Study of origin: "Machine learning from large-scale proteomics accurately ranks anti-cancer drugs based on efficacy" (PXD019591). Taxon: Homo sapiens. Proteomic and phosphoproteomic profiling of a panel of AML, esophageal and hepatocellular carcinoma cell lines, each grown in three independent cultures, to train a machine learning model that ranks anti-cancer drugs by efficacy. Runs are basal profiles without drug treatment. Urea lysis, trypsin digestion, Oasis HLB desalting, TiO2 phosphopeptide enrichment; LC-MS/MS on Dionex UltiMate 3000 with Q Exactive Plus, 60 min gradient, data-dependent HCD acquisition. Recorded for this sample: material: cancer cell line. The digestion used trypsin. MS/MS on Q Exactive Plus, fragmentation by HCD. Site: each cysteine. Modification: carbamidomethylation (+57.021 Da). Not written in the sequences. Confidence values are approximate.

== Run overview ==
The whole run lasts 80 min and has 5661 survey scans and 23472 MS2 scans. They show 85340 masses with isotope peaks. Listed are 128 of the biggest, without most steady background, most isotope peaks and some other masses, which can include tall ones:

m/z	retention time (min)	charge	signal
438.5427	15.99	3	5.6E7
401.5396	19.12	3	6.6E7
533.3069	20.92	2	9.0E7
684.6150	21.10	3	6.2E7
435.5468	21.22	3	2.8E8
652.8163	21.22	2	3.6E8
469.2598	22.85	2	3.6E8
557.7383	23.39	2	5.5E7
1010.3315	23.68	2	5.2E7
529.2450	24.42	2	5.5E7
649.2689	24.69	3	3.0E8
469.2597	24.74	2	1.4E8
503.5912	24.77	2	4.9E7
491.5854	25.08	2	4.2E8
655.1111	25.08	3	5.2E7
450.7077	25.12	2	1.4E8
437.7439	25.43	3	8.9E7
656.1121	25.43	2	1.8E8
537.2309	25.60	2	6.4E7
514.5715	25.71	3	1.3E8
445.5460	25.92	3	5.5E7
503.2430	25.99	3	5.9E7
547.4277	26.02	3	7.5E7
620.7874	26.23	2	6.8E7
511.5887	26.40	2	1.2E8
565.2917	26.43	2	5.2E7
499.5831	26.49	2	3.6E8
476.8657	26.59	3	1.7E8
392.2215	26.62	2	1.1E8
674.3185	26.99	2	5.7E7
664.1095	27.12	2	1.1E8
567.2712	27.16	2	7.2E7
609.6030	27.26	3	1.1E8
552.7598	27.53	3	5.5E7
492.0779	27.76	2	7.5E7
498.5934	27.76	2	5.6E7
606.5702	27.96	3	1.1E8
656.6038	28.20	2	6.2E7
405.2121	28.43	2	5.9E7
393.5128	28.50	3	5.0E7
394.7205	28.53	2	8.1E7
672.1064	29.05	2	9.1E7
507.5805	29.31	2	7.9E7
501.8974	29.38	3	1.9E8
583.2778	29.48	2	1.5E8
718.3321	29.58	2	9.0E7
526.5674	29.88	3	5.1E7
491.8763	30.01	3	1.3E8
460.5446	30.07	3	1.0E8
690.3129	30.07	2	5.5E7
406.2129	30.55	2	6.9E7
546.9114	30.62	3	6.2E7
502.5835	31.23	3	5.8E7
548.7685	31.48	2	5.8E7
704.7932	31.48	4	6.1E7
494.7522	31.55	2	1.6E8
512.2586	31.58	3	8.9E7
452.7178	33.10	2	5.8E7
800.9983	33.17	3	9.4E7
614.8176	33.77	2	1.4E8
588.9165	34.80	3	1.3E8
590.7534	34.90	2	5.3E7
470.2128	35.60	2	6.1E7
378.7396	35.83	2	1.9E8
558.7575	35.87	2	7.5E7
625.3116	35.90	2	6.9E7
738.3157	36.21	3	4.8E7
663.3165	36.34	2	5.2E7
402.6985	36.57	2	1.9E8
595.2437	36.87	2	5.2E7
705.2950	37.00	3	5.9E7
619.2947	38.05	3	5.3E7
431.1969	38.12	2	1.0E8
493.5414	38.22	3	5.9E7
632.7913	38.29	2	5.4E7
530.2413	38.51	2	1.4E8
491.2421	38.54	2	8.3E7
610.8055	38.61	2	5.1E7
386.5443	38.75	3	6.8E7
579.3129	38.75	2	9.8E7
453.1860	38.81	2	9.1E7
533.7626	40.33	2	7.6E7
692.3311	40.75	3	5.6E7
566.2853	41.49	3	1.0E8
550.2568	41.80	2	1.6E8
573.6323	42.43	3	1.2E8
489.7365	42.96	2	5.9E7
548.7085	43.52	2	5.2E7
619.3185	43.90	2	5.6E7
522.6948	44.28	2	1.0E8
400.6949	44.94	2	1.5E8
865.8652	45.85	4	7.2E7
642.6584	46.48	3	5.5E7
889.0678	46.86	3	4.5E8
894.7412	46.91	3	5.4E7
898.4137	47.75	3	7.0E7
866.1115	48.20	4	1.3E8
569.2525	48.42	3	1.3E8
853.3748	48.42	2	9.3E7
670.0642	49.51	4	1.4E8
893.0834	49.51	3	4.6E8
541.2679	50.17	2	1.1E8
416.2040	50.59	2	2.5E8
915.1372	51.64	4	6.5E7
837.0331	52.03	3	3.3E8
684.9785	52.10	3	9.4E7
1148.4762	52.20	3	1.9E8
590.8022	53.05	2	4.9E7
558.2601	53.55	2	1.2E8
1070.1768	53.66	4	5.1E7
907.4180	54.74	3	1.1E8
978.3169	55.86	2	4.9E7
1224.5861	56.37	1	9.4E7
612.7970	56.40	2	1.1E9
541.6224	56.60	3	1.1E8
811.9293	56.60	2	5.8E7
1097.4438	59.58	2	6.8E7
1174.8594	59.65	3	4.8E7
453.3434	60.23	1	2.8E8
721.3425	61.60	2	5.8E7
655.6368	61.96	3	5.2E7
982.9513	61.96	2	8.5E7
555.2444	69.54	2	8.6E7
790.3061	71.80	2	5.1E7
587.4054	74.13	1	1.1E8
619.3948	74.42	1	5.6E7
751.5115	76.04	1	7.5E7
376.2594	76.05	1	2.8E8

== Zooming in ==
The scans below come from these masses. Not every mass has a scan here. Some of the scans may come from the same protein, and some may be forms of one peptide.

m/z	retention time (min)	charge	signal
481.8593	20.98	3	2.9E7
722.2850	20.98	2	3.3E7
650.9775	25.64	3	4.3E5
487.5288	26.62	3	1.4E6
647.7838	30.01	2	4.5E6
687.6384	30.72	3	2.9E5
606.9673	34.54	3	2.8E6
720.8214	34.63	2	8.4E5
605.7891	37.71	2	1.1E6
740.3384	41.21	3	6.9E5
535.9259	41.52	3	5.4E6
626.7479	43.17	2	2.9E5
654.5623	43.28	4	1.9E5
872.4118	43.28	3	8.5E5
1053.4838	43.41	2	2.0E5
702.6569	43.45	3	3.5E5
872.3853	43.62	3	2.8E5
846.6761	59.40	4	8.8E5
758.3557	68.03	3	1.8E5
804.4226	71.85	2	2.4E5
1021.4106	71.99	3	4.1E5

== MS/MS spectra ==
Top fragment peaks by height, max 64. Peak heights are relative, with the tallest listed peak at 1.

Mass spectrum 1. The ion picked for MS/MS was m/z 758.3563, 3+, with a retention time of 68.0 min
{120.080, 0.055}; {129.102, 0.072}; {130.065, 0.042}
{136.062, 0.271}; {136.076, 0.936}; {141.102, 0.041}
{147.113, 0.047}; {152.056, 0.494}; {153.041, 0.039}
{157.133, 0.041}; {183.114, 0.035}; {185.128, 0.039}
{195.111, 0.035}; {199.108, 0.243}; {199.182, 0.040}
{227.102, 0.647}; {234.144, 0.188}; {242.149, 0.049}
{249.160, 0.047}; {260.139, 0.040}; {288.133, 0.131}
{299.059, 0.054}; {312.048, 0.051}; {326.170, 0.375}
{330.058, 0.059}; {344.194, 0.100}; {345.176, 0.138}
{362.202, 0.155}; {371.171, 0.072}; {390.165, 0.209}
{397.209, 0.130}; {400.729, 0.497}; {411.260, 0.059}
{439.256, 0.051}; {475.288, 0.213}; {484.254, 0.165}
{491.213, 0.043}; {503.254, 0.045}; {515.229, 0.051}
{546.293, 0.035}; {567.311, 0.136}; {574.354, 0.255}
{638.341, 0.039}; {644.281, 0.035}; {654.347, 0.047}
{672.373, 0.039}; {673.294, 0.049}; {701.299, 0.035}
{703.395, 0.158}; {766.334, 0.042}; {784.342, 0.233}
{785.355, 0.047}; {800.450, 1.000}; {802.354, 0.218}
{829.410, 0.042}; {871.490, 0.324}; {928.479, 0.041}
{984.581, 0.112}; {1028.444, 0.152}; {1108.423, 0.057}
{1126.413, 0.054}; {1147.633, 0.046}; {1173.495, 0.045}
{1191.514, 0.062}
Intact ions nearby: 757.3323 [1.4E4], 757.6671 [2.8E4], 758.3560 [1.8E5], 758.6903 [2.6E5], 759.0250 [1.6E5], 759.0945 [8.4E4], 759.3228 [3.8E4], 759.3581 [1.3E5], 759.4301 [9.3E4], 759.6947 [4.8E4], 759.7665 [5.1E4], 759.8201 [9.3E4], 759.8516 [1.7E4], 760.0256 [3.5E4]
Peaks accounted for: [(800.45, "y7+"), (136.08, "imm Y"), (227.10, "internal PE"), (400.73, "y7++"), (326.17, "internal PEV"), (871.49, "y8+"), (574.35, "y5+"), (199.11, "internal PE-CO"), (802.35, "b7-H3PO4+"), (475.29, "y4+"), (390.17, "internal PEY"), (234.14, "y2+"), (484.25, "b4-H2O+"), (703.40, "y6+"), (362.20, "y3+"), (1028.44, "b9-H3PO4+"), (345.18, "y3-NH3+"), (567.31, "internal PEVIQ"), (288.13, "b2+"), (397.21, "internal APEV"), (984.58, "y9+"), (344.19, "y3-H2O+"), (129.10, "y1-H2O+"), (371.17, "b3-H2O+"), (1191.51, "b10-H3PO4+"), (1108.42, "b9-H2O+"), (1126.41, "b9+"), (439.26, "internal PEVI"), (242.15, "internal IQ"), (654.35, "internal PEVIQS"), (147.11, "y1+"), (1147.63, "y10+"), (157.13, "internal LA-CO"), (260.14, "a2+"), (185.13, "internal LA"), (644.28, "b5-H2O+"), (701.30, "b6-H2O+")]
Candidate: TWTLCGT(ph)PEYLAPEVIQSK
How sure: 0.50
Also possible: TWT(ph)LCGTPEYLAPEVIQSK, 0.50
Localization is not certain.
Source protein: cAMP-dependent protein kinase catalytic subunit PRKX (PRKX, P51817) (or a close relative)

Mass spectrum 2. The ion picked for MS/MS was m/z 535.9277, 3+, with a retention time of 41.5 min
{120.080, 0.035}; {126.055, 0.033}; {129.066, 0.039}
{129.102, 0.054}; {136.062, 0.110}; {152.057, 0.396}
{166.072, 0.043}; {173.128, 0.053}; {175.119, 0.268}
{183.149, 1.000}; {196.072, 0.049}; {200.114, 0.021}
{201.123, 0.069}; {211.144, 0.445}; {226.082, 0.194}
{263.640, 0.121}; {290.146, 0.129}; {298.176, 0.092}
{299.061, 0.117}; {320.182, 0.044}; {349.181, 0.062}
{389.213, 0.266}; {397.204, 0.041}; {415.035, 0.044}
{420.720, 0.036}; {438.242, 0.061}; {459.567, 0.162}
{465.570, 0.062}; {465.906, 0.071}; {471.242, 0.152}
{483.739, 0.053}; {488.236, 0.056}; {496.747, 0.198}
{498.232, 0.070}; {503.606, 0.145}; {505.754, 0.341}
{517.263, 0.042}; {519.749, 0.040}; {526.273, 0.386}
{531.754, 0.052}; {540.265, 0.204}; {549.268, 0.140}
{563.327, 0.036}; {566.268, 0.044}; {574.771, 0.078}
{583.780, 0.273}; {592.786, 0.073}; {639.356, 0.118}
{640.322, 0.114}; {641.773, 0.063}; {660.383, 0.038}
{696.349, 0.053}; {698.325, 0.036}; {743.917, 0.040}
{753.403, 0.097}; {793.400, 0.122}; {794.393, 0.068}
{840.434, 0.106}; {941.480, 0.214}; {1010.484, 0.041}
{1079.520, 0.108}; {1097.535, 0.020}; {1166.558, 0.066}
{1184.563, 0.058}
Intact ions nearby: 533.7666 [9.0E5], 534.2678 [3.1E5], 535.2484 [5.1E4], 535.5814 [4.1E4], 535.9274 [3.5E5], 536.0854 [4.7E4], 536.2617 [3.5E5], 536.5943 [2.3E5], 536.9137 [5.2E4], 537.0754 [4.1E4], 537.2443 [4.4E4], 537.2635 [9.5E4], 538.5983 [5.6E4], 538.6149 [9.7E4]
Peaks accounted for: [(183.15, "a2+"), (211.14, "b2+"), (526.27, "y4+"), (505.75, "y9-H3PO4++"), (175.12, "y1+"), (389.21, "y3+"), (941.48, "y8+"), (471.24, "y8++"), (549.27, "y10-H3PO4++"), (290.15, "y2+"), (263.64, "y4++"), (639.36, "y5+"), (840.43, "y7+"), (753.40, "y6+"), (298.18, "internal PIS"), (592.79, "y11-H3PO4++"), (498.23, "y13+++"), (201.12, "internal IS"), (641.77, "y11++"), (1184.56, "y11-H3PO4+"), (173.13, "internal IS-CO"), (320.18, "y5++"), (420.72, "y7++"), (1097.54, "y10-H3PO4+")]
Candidate: LPISSS(ph)TSNLHVDR
How sure: 0.90
Also possible: LPISS(ph)STSNLHVDR, 0.05
Localization is not certain.
Source protein: Tetratricopeptide repeat protein 7B (TTC7B, Q86TV6)

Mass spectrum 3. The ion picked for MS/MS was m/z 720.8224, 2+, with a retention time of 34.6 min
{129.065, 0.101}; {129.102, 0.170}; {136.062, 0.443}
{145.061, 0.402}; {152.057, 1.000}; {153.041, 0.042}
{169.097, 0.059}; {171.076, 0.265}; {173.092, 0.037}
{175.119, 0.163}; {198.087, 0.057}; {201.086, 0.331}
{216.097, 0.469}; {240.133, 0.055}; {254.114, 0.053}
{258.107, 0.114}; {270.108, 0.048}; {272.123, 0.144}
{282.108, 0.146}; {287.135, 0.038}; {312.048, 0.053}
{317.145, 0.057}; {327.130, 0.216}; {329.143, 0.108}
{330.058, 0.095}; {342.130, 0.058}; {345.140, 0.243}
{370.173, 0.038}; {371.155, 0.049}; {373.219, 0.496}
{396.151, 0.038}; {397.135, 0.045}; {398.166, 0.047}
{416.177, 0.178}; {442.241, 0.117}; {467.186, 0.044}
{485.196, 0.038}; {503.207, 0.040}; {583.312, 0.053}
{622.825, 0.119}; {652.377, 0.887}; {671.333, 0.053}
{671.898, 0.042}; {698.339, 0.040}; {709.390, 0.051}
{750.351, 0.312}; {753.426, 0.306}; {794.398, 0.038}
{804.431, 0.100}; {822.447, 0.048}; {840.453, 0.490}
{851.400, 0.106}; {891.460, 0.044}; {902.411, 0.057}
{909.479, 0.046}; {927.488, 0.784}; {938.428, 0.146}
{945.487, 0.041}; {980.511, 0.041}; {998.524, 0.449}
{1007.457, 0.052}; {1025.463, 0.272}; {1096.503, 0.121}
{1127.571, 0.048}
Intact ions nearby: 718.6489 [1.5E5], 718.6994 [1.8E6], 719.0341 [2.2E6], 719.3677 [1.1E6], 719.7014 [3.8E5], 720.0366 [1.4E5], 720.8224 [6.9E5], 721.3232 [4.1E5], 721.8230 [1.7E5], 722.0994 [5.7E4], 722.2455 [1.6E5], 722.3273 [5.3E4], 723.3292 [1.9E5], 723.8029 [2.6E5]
Peaks accounted for: nothing assigned
Candidate: unknown

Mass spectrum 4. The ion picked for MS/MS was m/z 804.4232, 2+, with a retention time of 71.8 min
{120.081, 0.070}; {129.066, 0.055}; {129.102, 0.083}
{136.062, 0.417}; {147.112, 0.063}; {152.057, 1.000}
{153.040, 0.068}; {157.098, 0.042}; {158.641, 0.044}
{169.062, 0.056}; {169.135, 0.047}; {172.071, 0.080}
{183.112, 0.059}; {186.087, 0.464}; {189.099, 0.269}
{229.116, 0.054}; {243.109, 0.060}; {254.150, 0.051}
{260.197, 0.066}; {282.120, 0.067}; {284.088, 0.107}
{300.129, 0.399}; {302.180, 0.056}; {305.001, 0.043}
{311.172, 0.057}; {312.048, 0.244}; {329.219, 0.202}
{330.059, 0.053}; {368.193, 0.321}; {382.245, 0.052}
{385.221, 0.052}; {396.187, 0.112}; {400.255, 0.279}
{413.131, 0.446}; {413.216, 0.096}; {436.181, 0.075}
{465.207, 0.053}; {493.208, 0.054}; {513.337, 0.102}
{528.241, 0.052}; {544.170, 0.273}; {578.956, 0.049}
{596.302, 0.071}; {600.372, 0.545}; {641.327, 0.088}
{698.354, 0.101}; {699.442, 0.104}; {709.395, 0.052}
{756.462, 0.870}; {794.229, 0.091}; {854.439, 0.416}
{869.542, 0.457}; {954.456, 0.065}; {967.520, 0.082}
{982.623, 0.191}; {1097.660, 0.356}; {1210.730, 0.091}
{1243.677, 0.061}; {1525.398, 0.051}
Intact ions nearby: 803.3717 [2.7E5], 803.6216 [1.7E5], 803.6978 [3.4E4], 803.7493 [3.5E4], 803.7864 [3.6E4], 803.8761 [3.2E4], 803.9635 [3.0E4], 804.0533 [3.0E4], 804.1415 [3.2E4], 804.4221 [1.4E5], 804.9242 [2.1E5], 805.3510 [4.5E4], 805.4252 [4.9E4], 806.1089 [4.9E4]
Peaks accounted for: [(756.46, "y8-H3PO4+"), (600.37, "y6-H3PO4+"), (186.09, "internal GQ"), (869.54, "y9-H3PO4+"), (854.44, "y8+"), (300.13, "b4+"), (1097.66, "y11-H3PO4+"), (400.26, "y4-H3PO4+"), (329.22, "y3-H3PO4+"), (982.62, "y10-H3PO4+"), (396.19, "b5-NH3+"), (699.44, "y7-H3PO4+"), (513.34, "y5-H3PO4+"), (698.35, "y6+"), (413.22, "b5+"), (1210.73, "y12-H3PO4+"), (641.33, "b7+"), (129.10, "y1-H2O+"), (967.52, "y9+"), (172.07, "b3+"), (282.12, "b4-H2O+"), (260.20, "y2+"), (147.11, "y1+"), (243.11, "internal GGQ"), (229.12, "internal LD"), (528.24, "b6+"), (385.22, "a5+"), (157.10, "internal GV")]
Candidate: GGGQLDLLGVSLAS(ph)LK
How sure: 0.99
Also possible: none close
Source protein: Chromosome transmission fidelity protein 18 homolog (CHTF18, Q8WVB6)

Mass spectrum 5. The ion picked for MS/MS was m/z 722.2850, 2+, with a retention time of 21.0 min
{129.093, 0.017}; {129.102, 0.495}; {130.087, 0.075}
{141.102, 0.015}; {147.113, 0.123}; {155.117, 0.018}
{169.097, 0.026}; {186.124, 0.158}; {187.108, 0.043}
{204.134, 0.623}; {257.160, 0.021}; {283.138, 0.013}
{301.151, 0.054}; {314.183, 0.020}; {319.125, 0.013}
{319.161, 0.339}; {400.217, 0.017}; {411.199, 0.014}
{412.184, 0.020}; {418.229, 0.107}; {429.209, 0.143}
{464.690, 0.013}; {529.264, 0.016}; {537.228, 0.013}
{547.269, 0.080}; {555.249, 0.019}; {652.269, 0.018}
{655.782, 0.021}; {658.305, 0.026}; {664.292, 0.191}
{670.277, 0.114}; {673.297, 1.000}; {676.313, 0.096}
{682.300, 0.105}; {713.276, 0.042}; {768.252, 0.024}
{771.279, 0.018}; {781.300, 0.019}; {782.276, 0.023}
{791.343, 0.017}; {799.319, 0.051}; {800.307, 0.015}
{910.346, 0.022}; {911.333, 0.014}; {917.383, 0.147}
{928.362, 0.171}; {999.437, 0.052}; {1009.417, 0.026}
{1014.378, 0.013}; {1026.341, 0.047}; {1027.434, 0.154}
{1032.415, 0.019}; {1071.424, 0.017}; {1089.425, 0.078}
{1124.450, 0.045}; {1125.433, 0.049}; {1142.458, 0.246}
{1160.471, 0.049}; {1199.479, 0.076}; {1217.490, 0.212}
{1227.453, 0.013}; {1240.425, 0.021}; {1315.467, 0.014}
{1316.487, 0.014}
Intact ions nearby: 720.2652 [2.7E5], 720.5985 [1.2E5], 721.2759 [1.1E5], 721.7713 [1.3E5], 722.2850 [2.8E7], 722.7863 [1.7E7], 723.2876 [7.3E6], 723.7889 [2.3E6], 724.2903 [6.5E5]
Peaks accounted for: [(673.30, "precursor-H3PO4++"), (204.13, "y2+"), (129.10, "y1-H2O+"), (319.16, "y3+"), (1142.46, "b12-H3PO4+"), (1217.49, "y13-H3PO4+"), (928.36, "b10-H3PO4+"), (186.12, "b2+"), (1027.43, "b11-H3PO4+"), (917.38, "y9-H3PO4+"), (429.21, "b5+"), (147.11, "y1+"), (670.28, "b8-H3PO4+"), (418.23, "y4+"), (676.31, "y6+"), (547.27, "y5+"), (1089.43, "y11-H3PO4+"), (1199.48, "b13-H3PO4+"), (130.09, "y1-NH3+"), (301.15, "y3-H2O+"), (799.32, "b9-H3PO4+"), (1160.47, "y12-H3PO4+"), (1026.34, "b10+"), (187.11, "y2-NH3+"), (713.28, "precursor-H2O++"), (658.31, "y6-H2O+"), (169.10, "b2-NH3+"), (768.25, "b8+"), (1240.43, "b12+"), (257.16, "b3+"), (412.18, "b5-NH3+"), (314.18, "b4+"), (1032.42, "y10-H3PO4+"), (555.25, "b7-H3PO4+"), (791.34, "y7+"), (400.22, "y4-H2O+"), (529.26, "y5-H2O+"), (411.20, "b5-H2O+"), (1315.47, "y13+"), (464.69, "b10-H3PO4++")]
Candidate: KGAGDGS(ph)DEEVDGK
How sure: 0.99
Also possible: none close
Source protein: Myosin-9 (MYH9, P35579)

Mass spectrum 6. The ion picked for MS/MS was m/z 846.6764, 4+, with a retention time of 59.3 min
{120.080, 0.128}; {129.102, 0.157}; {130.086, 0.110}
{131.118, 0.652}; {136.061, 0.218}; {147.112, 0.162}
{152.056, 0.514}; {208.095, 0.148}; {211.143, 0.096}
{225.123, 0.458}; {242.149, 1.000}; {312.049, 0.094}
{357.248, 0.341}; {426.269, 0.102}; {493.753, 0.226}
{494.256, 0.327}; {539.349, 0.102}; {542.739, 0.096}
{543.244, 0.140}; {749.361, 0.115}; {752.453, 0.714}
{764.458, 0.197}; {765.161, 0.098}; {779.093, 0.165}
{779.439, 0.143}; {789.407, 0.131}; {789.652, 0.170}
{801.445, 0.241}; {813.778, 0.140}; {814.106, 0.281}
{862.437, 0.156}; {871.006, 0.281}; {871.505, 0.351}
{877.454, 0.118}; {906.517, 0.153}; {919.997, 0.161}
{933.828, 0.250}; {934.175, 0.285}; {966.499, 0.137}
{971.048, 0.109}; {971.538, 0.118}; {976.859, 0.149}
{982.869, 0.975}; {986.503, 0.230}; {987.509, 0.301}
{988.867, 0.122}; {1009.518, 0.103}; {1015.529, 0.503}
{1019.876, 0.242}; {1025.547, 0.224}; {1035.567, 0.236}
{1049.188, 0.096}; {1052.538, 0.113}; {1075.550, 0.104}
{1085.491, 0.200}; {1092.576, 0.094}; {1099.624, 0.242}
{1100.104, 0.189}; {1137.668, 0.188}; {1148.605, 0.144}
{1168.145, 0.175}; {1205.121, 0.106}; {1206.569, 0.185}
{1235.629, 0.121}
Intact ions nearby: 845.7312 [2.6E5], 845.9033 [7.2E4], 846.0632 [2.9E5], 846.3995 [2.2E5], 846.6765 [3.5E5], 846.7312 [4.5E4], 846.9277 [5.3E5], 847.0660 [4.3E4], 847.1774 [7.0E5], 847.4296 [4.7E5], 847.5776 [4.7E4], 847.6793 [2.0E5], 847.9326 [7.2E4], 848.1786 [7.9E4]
Peaks accounted for: [(242.15, "b2+"), (752.45, "y13-H3PO4++"), (225.12, "b2-NH3+"), (357.25, "y3+"), (801.45, "y13++"), (764.46, "y7-H3PO4+"), (1137.67, "y10-H3PO4+"), (147.11, "y1+"), (920.00, "y16-H3PO4++"), (129.10, "y1-H2O+"), (862.44, "y7+"), (1148.61, "y20-H3PO4++"), (120.08, "imm F"), (1235.63, "y10+"), (749.36, "b19+++"), (130.09, "y1-NH3+"), (426.27, "y4-H3PO4+"), (539.35, "y5-H3PO4+")]
Candidate: IQFTSLYHKEEAPAS(ph)PLRPLYPQIS(ph)PLK
How sure: 0.90
Also possible: none close
Source protein: Forkhead box protein K1 (FOXK1, P85037)

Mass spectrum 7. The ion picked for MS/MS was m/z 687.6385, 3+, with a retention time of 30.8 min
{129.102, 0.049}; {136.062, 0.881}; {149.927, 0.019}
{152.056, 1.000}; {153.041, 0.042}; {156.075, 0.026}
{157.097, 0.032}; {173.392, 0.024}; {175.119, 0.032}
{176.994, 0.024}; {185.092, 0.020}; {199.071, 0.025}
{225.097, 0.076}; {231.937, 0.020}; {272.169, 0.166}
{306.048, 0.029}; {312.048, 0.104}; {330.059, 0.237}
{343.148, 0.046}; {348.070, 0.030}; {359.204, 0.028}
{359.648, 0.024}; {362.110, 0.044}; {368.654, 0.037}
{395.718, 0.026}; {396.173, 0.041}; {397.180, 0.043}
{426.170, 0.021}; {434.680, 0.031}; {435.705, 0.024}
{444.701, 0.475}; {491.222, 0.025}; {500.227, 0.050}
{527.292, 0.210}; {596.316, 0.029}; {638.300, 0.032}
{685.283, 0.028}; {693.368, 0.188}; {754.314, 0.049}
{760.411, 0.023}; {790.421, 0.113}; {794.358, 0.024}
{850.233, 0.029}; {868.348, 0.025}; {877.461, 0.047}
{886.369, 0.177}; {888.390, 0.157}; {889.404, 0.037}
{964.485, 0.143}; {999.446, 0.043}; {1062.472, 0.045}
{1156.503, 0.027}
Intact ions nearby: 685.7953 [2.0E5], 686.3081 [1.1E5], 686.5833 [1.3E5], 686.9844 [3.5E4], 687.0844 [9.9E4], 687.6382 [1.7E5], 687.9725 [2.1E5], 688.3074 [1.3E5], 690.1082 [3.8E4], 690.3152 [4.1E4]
Peaks accounted for: [(444.70, "y8++"), (527.29, "y5+"), (693.37, "y7-H3PO4+"), (886.37, "b9+"), (272.17, "y2+"), (888.39, "y8+"), (964.49, "y10-H3PO4+"), (790.42, "y8-H3PO4+"), (225.10, "b2+"), (500.23, "b10++"), (754.31, "b8-H2O+"), (877.46, "y9-H3PO4+"), (343.15, "b7++"), (1062.47, "y10+"), (362.11, "internal PPS(ph)"), (397.18, "b4+"), (999.45, "b10+"), (396.17, "y7++"), (157.10, "internal SP-CO"), (175.12, "y1+"), (434.68, "b9-H2O++"), (596.32, "y6-H3PO4+"), (685.28, "b7+"), (359.20, "y3+"), (395.72, "y8-H3PO4++"), (491.22, "b10-H2O++"), (868.35, "b9-H2O+"), (185.09, "internal SP")]
Candidate: HSTASNSSNLSSPPS(ph)PASPR
How sure: 0.99
Also possible: none close
Source protein: Serine/threonine-protein kinase MRCK alpha (CDC42BPA, Q5VT25)

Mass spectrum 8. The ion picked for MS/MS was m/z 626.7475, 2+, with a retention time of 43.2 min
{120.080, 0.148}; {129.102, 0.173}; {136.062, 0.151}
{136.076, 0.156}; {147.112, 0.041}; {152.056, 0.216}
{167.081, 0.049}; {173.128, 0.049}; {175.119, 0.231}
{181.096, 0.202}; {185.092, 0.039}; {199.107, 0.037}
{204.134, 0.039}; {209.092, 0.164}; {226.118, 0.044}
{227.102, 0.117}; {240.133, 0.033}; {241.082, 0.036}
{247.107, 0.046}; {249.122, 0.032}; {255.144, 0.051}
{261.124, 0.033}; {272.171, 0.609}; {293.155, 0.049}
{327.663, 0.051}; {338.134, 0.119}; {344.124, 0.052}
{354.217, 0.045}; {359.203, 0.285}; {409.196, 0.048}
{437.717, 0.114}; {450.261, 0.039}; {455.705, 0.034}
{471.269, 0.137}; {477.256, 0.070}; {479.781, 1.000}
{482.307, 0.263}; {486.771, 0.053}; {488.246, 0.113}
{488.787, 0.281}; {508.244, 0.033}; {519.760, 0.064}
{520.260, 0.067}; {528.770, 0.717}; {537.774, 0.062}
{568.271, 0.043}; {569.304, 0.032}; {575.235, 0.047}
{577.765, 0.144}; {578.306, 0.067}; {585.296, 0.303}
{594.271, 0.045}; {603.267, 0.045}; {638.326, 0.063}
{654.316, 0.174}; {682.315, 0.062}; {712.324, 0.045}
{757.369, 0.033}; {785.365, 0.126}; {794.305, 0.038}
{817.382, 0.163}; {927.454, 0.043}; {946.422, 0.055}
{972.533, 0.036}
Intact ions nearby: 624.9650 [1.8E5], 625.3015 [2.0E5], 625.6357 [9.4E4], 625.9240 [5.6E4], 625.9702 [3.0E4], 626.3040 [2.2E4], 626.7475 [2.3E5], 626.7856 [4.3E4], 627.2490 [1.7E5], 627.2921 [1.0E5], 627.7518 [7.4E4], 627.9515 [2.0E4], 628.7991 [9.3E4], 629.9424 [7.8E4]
Peaks accounted for: [(272.17, "y2+"), (585.30, "y5+"), (359.20, "y3+"), (175.12, "y1+"), (181.10, "a2+"), (654.32, "y6-H3PO4+"), (209.09, "b2+"), (817.38, "y7-H3PO4+"), (136.08, "imm Y"), (338.13, "b3+"), (488.25, "y4+"), (946.42, "y8-H3PO4+"), (327.66, "y6-H3PO4++"), (255.14, "y2-NH3+"), (293.16, "y5++"), (409.20, "y7-H3PO4++"), (568.27, "y5-NH3+")]
Candidate: (pyro)-QPEYS(ph)PESPR
How sure: 0.99
Also possible: none close
Source protein: Coiled-coil domain-containing protein 86 (CCDC86, Q9H6F5)

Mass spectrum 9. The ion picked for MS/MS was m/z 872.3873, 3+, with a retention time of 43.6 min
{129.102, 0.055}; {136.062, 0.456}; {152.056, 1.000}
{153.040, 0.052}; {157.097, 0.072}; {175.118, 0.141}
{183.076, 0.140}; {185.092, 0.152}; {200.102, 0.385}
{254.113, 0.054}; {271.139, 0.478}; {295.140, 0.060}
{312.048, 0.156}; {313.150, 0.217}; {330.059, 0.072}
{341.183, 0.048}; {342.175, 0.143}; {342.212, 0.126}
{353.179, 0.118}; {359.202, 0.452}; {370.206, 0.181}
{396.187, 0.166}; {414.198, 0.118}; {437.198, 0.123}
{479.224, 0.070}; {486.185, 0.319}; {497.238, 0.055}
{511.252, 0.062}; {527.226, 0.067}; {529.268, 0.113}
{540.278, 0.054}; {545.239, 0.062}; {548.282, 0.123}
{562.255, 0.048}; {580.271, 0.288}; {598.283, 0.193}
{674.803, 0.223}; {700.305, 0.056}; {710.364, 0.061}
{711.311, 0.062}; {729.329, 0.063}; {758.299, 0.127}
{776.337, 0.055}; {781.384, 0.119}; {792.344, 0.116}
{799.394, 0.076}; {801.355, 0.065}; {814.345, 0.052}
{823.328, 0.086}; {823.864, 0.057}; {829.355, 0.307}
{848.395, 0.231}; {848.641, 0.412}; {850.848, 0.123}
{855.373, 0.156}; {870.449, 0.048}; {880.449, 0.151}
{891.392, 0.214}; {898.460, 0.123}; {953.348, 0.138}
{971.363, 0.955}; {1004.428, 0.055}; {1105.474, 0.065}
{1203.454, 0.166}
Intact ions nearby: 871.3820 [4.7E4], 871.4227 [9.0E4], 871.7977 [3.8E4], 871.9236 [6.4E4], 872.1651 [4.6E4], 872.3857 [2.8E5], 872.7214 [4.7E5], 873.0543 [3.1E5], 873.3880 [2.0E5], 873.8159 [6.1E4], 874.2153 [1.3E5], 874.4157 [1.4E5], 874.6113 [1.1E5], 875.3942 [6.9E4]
Peaks accounted for: [(971.36, "y8+"), (271.14, "b3+"), (359.20, "y3+"), (200.10, "b2+"), (486.19, "y8++"), (313.15, "internal PSQ"), (598.28, "internal PSPSQT"), (370.21, "b4+"), (1203.45, "y10+"), (185.09, "internal PS"), (342.18, "y3-NH3+"), (175.12, "y1+"), (183.08, "b2-NH3+"), (953.35, "y8-H2O+"), (758.30, "y13++"), (342.21, "a4+"), (437.20, "y8-H3PO4++"), (898.46, "b10-H2O+"), (353.18, "b4-NH3+"), (414.20, "internal PSQT"), (529.27, "y5-H3PO4+"), (799.39, "b9-H2O+"), (157.10, "internal PS-CO"), (801.36, "y15-H3PO4++"), (1105.47, "y10-H3PO4+"), (511.25, "b6-NH3+"), (545.24, "internal PSQTM"), (295.14, "internal PSQ-H2O"), (776.34, "y7-H3PO4+"), (1004.43, "y9-H3PO4+"), (254.11, "b3-NH3+")]
Candidate: AQAVASTSTVPSPSQTMPSCTS(ph)PSR
How sure: 0.85
Also possible: AQAVASTSTVPSPSQTMPSCT(ph)SPSR, 0.10
Localization is not certain.
Source protein: AN1-type zinc finger protein 2B (ZFAND2B, Q8WV99)

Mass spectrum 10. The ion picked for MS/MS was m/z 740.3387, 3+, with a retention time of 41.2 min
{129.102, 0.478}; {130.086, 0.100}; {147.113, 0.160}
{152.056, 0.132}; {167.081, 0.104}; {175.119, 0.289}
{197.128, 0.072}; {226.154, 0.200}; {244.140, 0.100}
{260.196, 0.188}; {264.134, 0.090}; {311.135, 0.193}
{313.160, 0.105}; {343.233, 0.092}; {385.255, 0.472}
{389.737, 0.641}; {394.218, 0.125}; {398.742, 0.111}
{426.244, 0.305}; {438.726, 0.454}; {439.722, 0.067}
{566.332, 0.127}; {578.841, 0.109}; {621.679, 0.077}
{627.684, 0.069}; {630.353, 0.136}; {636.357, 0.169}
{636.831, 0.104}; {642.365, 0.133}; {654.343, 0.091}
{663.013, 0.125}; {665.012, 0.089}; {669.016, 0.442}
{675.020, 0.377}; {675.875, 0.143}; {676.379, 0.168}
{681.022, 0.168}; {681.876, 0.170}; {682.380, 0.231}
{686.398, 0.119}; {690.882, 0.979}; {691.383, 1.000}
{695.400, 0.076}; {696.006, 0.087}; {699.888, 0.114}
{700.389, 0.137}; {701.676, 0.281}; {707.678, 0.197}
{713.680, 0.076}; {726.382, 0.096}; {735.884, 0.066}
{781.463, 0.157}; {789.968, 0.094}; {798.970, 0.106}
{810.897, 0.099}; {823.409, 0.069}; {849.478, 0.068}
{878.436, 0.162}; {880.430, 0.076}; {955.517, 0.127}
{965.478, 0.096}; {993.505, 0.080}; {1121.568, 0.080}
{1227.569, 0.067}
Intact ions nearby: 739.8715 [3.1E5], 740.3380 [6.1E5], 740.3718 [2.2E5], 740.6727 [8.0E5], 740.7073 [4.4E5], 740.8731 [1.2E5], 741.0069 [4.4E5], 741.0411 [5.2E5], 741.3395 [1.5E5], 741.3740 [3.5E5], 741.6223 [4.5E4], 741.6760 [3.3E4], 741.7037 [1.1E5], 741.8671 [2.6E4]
Peaks accounted for: nothing assigned
Candidate: unknown

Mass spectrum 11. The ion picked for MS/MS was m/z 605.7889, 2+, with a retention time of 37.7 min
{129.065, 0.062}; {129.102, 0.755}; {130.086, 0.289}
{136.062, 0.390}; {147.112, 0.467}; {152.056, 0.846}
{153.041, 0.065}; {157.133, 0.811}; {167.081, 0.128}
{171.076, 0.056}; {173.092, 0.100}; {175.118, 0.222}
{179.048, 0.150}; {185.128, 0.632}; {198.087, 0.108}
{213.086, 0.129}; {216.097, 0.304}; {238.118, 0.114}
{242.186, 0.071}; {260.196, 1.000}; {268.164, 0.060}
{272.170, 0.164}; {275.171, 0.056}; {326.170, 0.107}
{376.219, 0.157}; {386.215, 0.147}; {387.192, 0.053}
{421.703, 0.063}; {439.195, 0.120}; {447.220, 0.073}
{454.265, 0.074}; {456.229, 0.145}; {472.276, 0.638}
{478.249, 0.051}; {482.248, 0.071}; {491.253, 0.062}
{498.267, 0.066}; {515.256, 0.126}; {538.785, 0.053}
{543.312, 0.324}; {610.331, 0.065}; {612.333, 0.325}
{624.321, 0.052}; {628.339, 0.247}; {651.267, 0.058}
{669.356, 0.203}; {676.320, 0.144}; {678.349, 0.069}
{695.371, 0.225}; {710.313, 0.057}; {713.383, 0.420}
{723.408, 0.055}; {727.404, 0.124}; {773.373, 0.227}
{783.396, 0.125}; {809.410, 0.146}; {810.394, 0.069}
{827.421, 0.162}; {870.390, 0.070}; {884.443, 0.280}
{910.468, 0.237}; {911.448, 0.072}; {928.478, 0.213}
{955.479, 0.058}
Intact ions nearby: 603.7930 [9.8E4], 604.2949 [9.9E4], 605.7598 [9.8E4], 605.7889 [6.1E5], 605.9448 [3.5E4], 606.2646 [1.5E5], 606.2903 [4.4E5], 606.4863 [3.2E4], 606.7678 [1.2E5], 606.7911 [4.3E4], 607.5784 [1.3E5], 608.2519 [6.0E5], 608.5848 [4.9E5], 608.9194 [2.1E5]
Peaks accounted for: [(260.20, "y2+"), (157.13, "a2+"), (129.10, "y1-H2O+"), (472.28, "y4+"), (185.13, "b2+"), (147.11, "y1+"), (713.38, "y7-H3PO4+"), (612.33, "y6-H3PO4+"), (543.31, "y5+"), (216.10, "internal TN"), (130.09, "y1-NH3+"), (928.48, "y9-H3PO4+"), (827.42, "y8-H3PO4+"), (213.09, "internal PD"), (198.09, "internal TN-H2O"), (326.17, "internal PDL"), (173.09, "internal AT"), (454.27, "y4-H2O+"), (242.19, "y2-H2O+"), (268.16, "b3-H2O+"), (710.31, "y6+")]
Candidate: LATNTS(ph)APDLK
How sure: 0.98
Also possible: none close
Source protein: Microtubule-associated protein 4 (MAP4, P27816)

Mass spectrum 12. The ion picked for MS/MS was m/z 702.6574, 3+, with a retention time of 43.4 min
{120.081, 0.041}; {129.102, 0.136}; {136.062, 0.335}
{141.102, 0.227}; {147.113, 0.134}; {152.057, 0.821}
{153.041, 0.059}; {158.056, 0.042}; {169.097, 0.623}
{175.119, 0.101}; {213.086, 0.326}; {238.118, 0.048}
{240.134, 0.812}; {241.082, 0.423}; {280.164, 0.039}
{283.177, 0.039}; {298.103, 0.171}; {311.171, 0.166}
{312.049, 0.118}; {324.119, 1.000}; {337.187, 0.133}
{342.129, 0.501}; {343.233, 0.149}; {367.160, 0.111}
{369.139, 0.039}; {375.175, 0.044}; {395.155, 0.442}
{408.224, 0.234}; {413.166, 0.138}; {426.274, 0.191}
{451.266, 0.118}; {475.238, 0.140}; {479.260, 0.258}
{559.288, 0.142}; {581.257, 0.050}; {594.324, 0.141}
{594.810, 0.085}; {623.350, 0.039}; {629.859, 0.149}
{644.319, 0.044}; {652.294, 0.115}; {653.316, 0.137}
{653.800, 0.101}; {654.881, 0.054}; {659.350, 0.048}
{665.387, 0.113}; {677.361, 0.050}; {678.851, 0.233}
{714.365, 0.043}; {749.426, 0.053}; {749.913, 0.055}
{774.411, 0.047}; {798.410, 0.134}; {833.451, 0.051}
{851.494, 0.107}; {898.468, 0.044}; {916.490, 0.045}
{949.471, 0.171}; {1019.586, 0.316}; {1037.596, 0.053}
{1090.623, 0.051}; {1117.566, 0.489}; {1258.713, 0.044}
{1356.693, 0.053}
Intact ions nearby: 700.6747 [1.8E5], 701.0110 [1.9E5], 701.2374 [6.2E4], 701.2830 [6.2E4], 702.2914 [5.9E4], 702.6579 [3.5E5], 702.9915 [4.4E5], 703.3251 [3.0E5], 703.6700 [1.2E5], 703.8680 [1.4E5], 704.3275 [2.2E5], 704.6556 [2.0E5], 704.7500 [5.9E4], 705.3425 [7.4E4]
Peaks accounted for: [(240.13, "internal APA"), (342.13, "b3-H3PO4+"), (1117.57, "y10+"), (241.08, "b2-H3PO4+"), (1019.59, "y10-H3PO4+"), (479.26, "internal PAAPAA"), (408.22, "internal PAAPA"), (678.85, "y13++"), (426.27, "y4-H3PO4+"), (949.47, "y8+"), (311.17, "internal APAA"), (343.23, "y3+"), (629.86, "y13-H3PO4++"), (559.29, "y10++"), (594.32, "internal PAPAEK"), (475.24, "y8++"), (413.17, "b4-H3PO4+"), (129.10, "y1-H2O+"), (798.41, "y16++"), (147.11, "y1+"), (337.19, "internal PAAP"), (652.29, "b7-H3PO4+"), (665.39, "y14-H3PO4++"), (851.49, "y8-H3PO4+"), (594.81, "y11++"), (1356.69, "y13+"), (749.43, "y16-H3PO4++"), (1090.62, "y11-H3PO4+"), (581.26, "b6-H3PO4+"), (1258.71, "y13-H3PO4+"), (714.37, "y14++")]
Candidate: (ac)-S(ph)ETAPAAPAAPAPAEKT(ph)PVK
How sure: 0.85
Also possible: (ac)-SET(ph)APAAPAAPAPAEKT(ph)PVK, 0.15
Localization is not certain.
Source protein: Histone H1.4 (H1-4, P10412)

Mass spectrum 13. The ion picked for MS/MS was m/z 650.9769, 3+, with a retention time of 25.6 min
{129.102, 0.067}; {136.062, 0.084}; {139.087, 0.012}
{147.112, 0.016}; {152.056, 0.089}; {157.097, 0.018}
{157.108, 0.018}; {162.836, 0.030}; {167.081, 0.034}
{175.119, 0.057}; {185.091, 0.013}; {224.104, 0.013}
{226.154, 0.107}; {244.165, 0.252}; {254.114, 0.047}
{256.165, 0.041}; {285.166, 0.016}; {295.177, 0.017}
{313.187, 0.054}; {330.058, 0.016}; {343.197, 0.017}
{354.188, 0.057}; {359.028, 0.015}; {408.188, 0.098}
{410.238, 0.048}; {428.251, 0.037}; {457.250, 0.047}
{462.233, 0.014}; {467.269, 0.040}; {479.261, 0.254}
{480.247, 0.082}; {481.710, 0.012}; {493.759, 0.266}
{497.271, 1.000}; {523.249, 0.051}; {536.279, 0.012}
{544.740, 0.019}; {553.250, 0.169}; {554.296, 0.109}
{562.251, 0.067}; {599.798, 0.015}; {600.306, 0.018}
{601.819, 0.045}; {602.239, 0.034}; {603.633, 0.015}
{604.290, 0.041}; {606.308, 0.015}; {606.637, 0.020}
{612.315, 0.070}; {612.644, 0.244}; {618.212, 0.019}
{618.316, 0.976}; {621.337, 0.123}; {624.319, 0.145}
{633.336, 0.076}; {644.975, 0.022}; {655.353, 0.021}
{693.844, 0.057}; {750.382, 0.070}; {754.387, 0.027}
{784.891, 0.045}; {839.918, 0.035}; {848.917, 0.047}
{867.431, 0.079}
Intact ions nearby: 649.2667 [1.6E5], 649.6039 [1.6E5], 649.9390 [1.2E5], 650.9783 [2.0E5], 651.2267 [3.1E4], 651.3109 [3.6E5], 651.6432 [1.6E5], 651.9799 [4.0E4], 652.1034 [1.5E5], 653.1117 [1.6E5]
Peaks accounted for: [(618.32, "precursor-H3PO4+++"), (493.76, "y9++"), (867.43, "b8-H3PO4+"), (750.38, "y14++"), (354.19, "b3-H3PO4+"), (175.12, "y1+"), (693.84, "y13++"), (848.92, "y16-H3PO4++"), (457.25, "y4+"), (784.89, "y15-H3PO4++"), (467.27, "b4-H3PO4+"), (839.92, "b16-H3PO4++"), (754.39, "y7-NH3+"), (644.98, "precursor-H2O+++"), (655.35, "b6-H3PO4+"), (157.11, "y1-H2O+"), (285.17, "b2+"), (599.80, "y11++")]
Candidate: RQS(ph)LTSPDSQSARPANR
How sure: 0.98
Also possible: none close
Source protein: Probable E3 ubiquitin-protein ligase HERC1 (HERC1, Q15751)

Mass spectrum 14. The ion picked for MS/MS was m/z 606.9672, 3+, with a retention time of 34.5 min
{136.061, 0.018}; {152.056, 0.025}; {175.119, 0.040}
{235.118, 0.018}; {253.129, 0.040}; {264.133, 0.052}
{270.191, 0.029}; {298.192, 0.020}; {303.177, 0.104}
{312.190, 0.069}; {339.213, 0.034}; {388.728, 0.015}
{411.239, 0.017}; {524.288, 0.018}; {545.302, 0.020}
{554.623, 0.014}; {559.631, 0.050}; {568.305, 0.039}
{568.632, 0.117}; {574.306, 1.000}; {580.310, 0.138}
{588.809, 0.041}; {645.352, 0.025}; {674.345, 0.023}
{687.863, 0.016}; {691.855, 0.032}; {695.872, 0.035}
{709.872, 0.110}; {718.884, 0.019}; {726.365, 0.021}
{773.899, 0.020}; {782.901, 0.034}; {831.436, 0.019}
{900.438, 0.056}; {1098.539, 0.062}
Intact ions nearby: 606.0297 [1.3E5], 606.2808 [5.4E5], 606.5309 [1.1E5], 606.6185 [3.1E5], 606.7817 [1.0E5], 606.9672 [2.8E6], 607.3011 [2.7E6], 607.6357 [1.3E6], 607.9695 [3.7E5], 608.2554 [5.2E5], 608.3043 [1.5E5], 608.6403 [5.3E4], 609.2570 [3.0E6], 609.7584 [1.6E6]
Peaks accounted for: [(574.31, "precursor-H3PO4+++"), (709.87, "b12-H3PO4++"), (303.18, "y2+"), (312.19, "b5-H3PO4++"), (1098.54, "y9+"), (900.44, "y7+"), (588.81, "b10-H3PO4++"), (175.12, "y1+"), (782.90, "y13-H3PO4++"), (339.21, "b3-H3PO4+"), (691.86, "y11++"), (270.19, "b2+"), (645.35, "b11-H3PO4++"), (674.35, "y5+"), (726.37, "y12-H3PO4++"), (545.30, "y4+"), (773.90, "b13-H3PO4++"), (524.29, "b9-H3PO4++"), (411.24, "b7-H3PO4++")]
Candidate: RLS(ph)QRPTPEELEQR
How sure: 0.99
Also possible: none close
Source protein: Phosphatase and actin regulator 4 (PHACTR4, Q8IZ21)

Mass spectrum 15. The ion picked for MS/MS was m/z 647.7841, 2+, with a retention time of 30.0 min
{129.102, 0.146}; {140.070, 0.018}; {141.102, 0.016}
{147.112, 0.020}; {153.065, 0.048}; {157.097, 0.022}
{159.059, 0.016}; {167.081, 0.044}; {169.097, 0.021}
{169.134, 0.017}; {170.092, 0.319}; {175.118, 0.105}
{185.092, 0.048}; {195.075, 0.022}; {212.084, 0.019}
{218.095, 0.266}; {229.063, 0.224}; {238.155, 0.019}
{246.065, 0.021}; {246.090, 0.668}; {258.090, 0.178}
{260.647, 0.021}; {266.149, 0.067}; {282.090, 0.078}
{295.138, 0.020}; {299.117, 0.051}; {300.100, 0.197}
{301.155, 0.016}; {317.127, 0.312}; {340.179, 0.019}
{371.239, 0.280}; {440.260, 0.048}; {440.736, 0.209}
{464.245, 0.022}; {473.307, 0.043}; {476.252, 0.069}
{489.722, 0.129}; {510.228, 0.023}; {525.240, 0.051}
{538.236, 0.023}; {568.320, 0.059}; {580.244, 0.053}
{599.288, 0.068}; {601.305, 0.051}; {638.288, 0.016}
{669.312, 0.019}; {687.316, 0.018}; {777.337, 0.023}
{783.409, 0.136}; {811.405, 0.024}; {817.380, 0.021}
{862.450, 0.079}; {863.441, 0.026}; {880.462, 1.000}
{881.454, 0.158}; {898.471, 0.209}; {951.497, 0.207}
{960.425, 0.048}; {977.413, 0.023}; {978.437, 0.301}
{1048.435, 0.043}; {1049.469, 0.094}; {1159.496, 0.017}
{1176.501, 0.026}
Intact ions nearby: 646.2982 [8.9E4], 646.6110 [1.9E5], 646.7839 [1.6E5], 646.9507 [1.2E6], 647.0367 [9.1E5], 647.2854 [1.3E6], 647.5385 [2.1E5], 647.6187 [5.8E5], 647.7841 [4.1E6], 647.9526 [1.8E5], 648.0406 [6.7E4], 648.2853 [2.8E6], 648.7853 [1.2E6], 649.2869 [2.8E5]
Peaks accounted for: [(880.46, "y8-H3PO4+"), (246.09, "b2+"), (317.13, "b3+"), (978.44, "y8+"), (371.24, "y3+"), (218.10, "a2+"), (229.06, "b2-NH3+"), (440.74, "y8-H3PO4++"), (951.50, "y9-H3PO4+"), (300.10, "b3-NH3+"), (783.41, "y7-H3PO4+"), (489.72, "y8++"), (175.12, "y1+"), (1049.47, "y9+"), (476.25, "y9-H3PO4++"), (568.32, "y5-H3PO4+"), (525.24, "y9++"), (299.12, "b3-H2O+"), (185.09, "internal PS"), (440.26, "y4-H3PO4+"), (960.43, "y8-H2O+"), (167.08, "internal PS-H2O"), (538.24, "y4+"), (157.10, "internal PS-CO"), (169.10, "internal AP"), (141.10, "internal AP-CO")]
Candidate: NMAPSQQS(ph)PVR
How sure: 0.99
Also possible: none close
Source protein: Abl interactor 2 (ABI2, Q9NYB9)

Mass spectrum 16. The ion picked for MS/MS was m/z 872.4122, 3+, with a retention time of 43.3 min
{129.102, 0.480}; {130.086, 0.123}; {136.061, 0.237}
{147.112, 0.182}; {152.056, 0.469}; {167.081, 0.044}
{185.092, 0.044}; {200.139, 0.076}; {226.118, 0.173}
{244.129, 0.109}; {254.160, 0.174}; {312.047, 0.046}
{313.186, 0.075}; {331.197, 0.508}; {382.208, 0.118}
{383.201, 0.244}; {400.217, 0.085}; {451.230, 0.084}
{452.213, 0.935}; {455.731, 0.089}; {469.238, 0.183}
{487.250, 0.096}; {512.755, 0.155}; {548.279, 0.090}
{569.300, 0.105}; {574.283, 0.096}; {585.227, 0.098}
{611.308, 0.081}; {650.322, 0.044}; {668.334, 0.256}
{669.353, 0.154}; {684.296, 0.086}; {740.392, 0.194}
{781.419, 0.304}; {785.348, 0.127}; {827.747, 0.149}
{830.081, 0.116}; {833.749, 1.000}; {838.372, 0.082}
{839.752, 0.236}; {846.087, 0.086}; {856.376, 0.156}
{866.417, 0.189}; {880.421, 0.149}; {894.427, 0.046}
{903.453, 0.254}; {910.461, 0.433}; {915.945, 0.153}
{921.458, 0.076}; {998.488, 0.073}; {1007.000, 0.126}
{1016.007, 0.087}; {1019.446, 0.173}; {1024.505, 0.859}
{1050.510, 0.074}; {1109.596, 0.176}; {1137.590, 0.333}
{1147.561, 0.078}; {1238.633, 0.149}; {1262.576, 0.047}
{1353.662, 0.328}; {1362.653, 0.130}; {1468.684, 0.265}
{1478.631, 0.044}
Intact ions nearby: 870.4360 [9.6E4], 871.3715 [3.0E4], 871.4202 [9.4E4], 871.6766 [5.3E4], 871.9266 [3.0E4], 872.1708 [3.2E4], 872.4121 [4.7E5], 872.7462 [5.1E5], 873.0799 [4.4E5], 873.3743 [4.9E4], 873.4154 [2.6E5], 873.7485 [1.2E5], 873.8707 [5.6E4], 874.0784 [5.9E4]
Peaks accounted for: [(1024.51, "b9+"), (331.20, "y3+"), (129.10, "y1-H2O+"), (910.46, "b8+"), (1137.59, "b10+"), (1353.66, "b12+"), (781.42, "b7+"), (1468.68, "b13+"), (668.33, "b6+"), (383.20, "b3+"), (839.75, "precursor-H3PO4+++"), (866.42, "precursor-H2O+++"), (147.11, "y1+"), (1109.60, "a10+"), (254.16, "b2+"), (1019.45, "y9+"), (856.38, "y8+"), (512.76, "b9++"), (915.95, "b16++"), (1238.63, "b11+"), (880.42, "b15++"), (785.35, "y7+"), (1007.00, "b18-H2O++"), (130.09, "y1-NH3+"), (382.21, "b7-H2O++"), (244.13, "y5-H3PO4++"), (569.30, "b10++"), (585.23, "y5+"), (487.25, "y5-H3PO4+"), (455.73, "b8++"), (1016.01, "b18++"), (684.30, "y6+"), (400.22, "y4-H3PO4+"), (838.37, "y8-H2O+"), (611.31, "b11-NH3++"), (921.46, "y9-H3PO4+"), (313.19, "y3-H2O+"), (1050.51, "b19-H2O++"), (1262.58, "y11+"), (185.09, "internal PS"), (1478.63, "y13+"), (650.32, "b6-H2O+"), (167.08, "internal PS-H2O")]
Candidate: RPEPSTLENITDDKYATVSS(ph)PSK
How sure: 0.85
Also possible: RPEPSTLENITDDKYATVS(ph)SPSK, 0.10
Localization is not certain.
Source protein: OTU domain-containing protein 4 (OTUD4, Q01804)

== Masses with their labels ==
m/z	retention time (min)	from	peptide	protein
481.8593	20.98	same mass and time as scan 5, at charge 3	KGAGDGS(ph)DEEVDGK	MYH9
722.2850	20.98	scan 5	KGAGDGS(ph)DEEVDGK	MYH9
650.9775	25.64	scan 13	RQS(ph)LTSPDSQSARPANR	HERC1
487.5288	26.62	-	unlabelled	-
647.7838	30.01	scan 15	NMAPSQQS(ph)PVR	ABI2
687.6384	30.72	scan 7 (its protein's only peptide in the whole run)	HSTASNSSNLSSPPS(ph)PASPR	CDC42BPA (rests on one peptide)
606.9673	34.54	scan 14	RLS(ph)QRPTPEELEQR	PHACTR4
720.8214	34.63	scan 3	unlabelled	-
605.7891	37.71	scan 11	LATNTS(ph)APDLK	MAP4
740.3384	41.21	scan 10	unlabelled	-
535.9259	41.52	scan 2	LPISSS(ph)TSNLHVDR (site uncertain)	TTC7B
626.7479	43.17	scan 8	(pyro)-QPEYS(ph)PESPR	CCDC86
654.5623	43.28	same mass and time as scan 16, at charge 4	RPEPSTLENITDDKYATVSS(ph)PSK (site uncertain)	OTUD4
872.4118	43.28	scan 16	RPEPSTLENITDDKYATVSS(ph)PSK (site uncertain)	OTUD4
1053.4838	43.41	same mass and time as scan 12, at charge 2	(ac)-S(ph)ETAPAAPAAPAPAEKT(ph)PVK (site uncertain)	H1-4
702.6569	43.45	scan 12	(ac)-S(ph)ETAPAAPAAPAPAEKT(ph)PVK (site uncertain)	H1-4
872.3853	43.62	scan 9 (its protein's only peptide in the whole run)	AQAVASTSTVPSPSQTMPSCTS(ph)PSR (site uncertain)	ZFAND2B (rests on one peptide)
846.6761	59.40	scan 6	IQFTSLYHKEEAPAS(ph)PLRPLYPQIS(ph)PLK	FOXK1
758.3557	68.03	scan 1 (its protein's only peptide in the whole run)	TWTLCGT(ph)PEYLAPEVIQSK (site uncertain)	PRKX (or a close relative) (rests on one peptide)
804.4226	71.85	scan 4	GGGQLDLLGVSLAS(ph)LK	CHTF18
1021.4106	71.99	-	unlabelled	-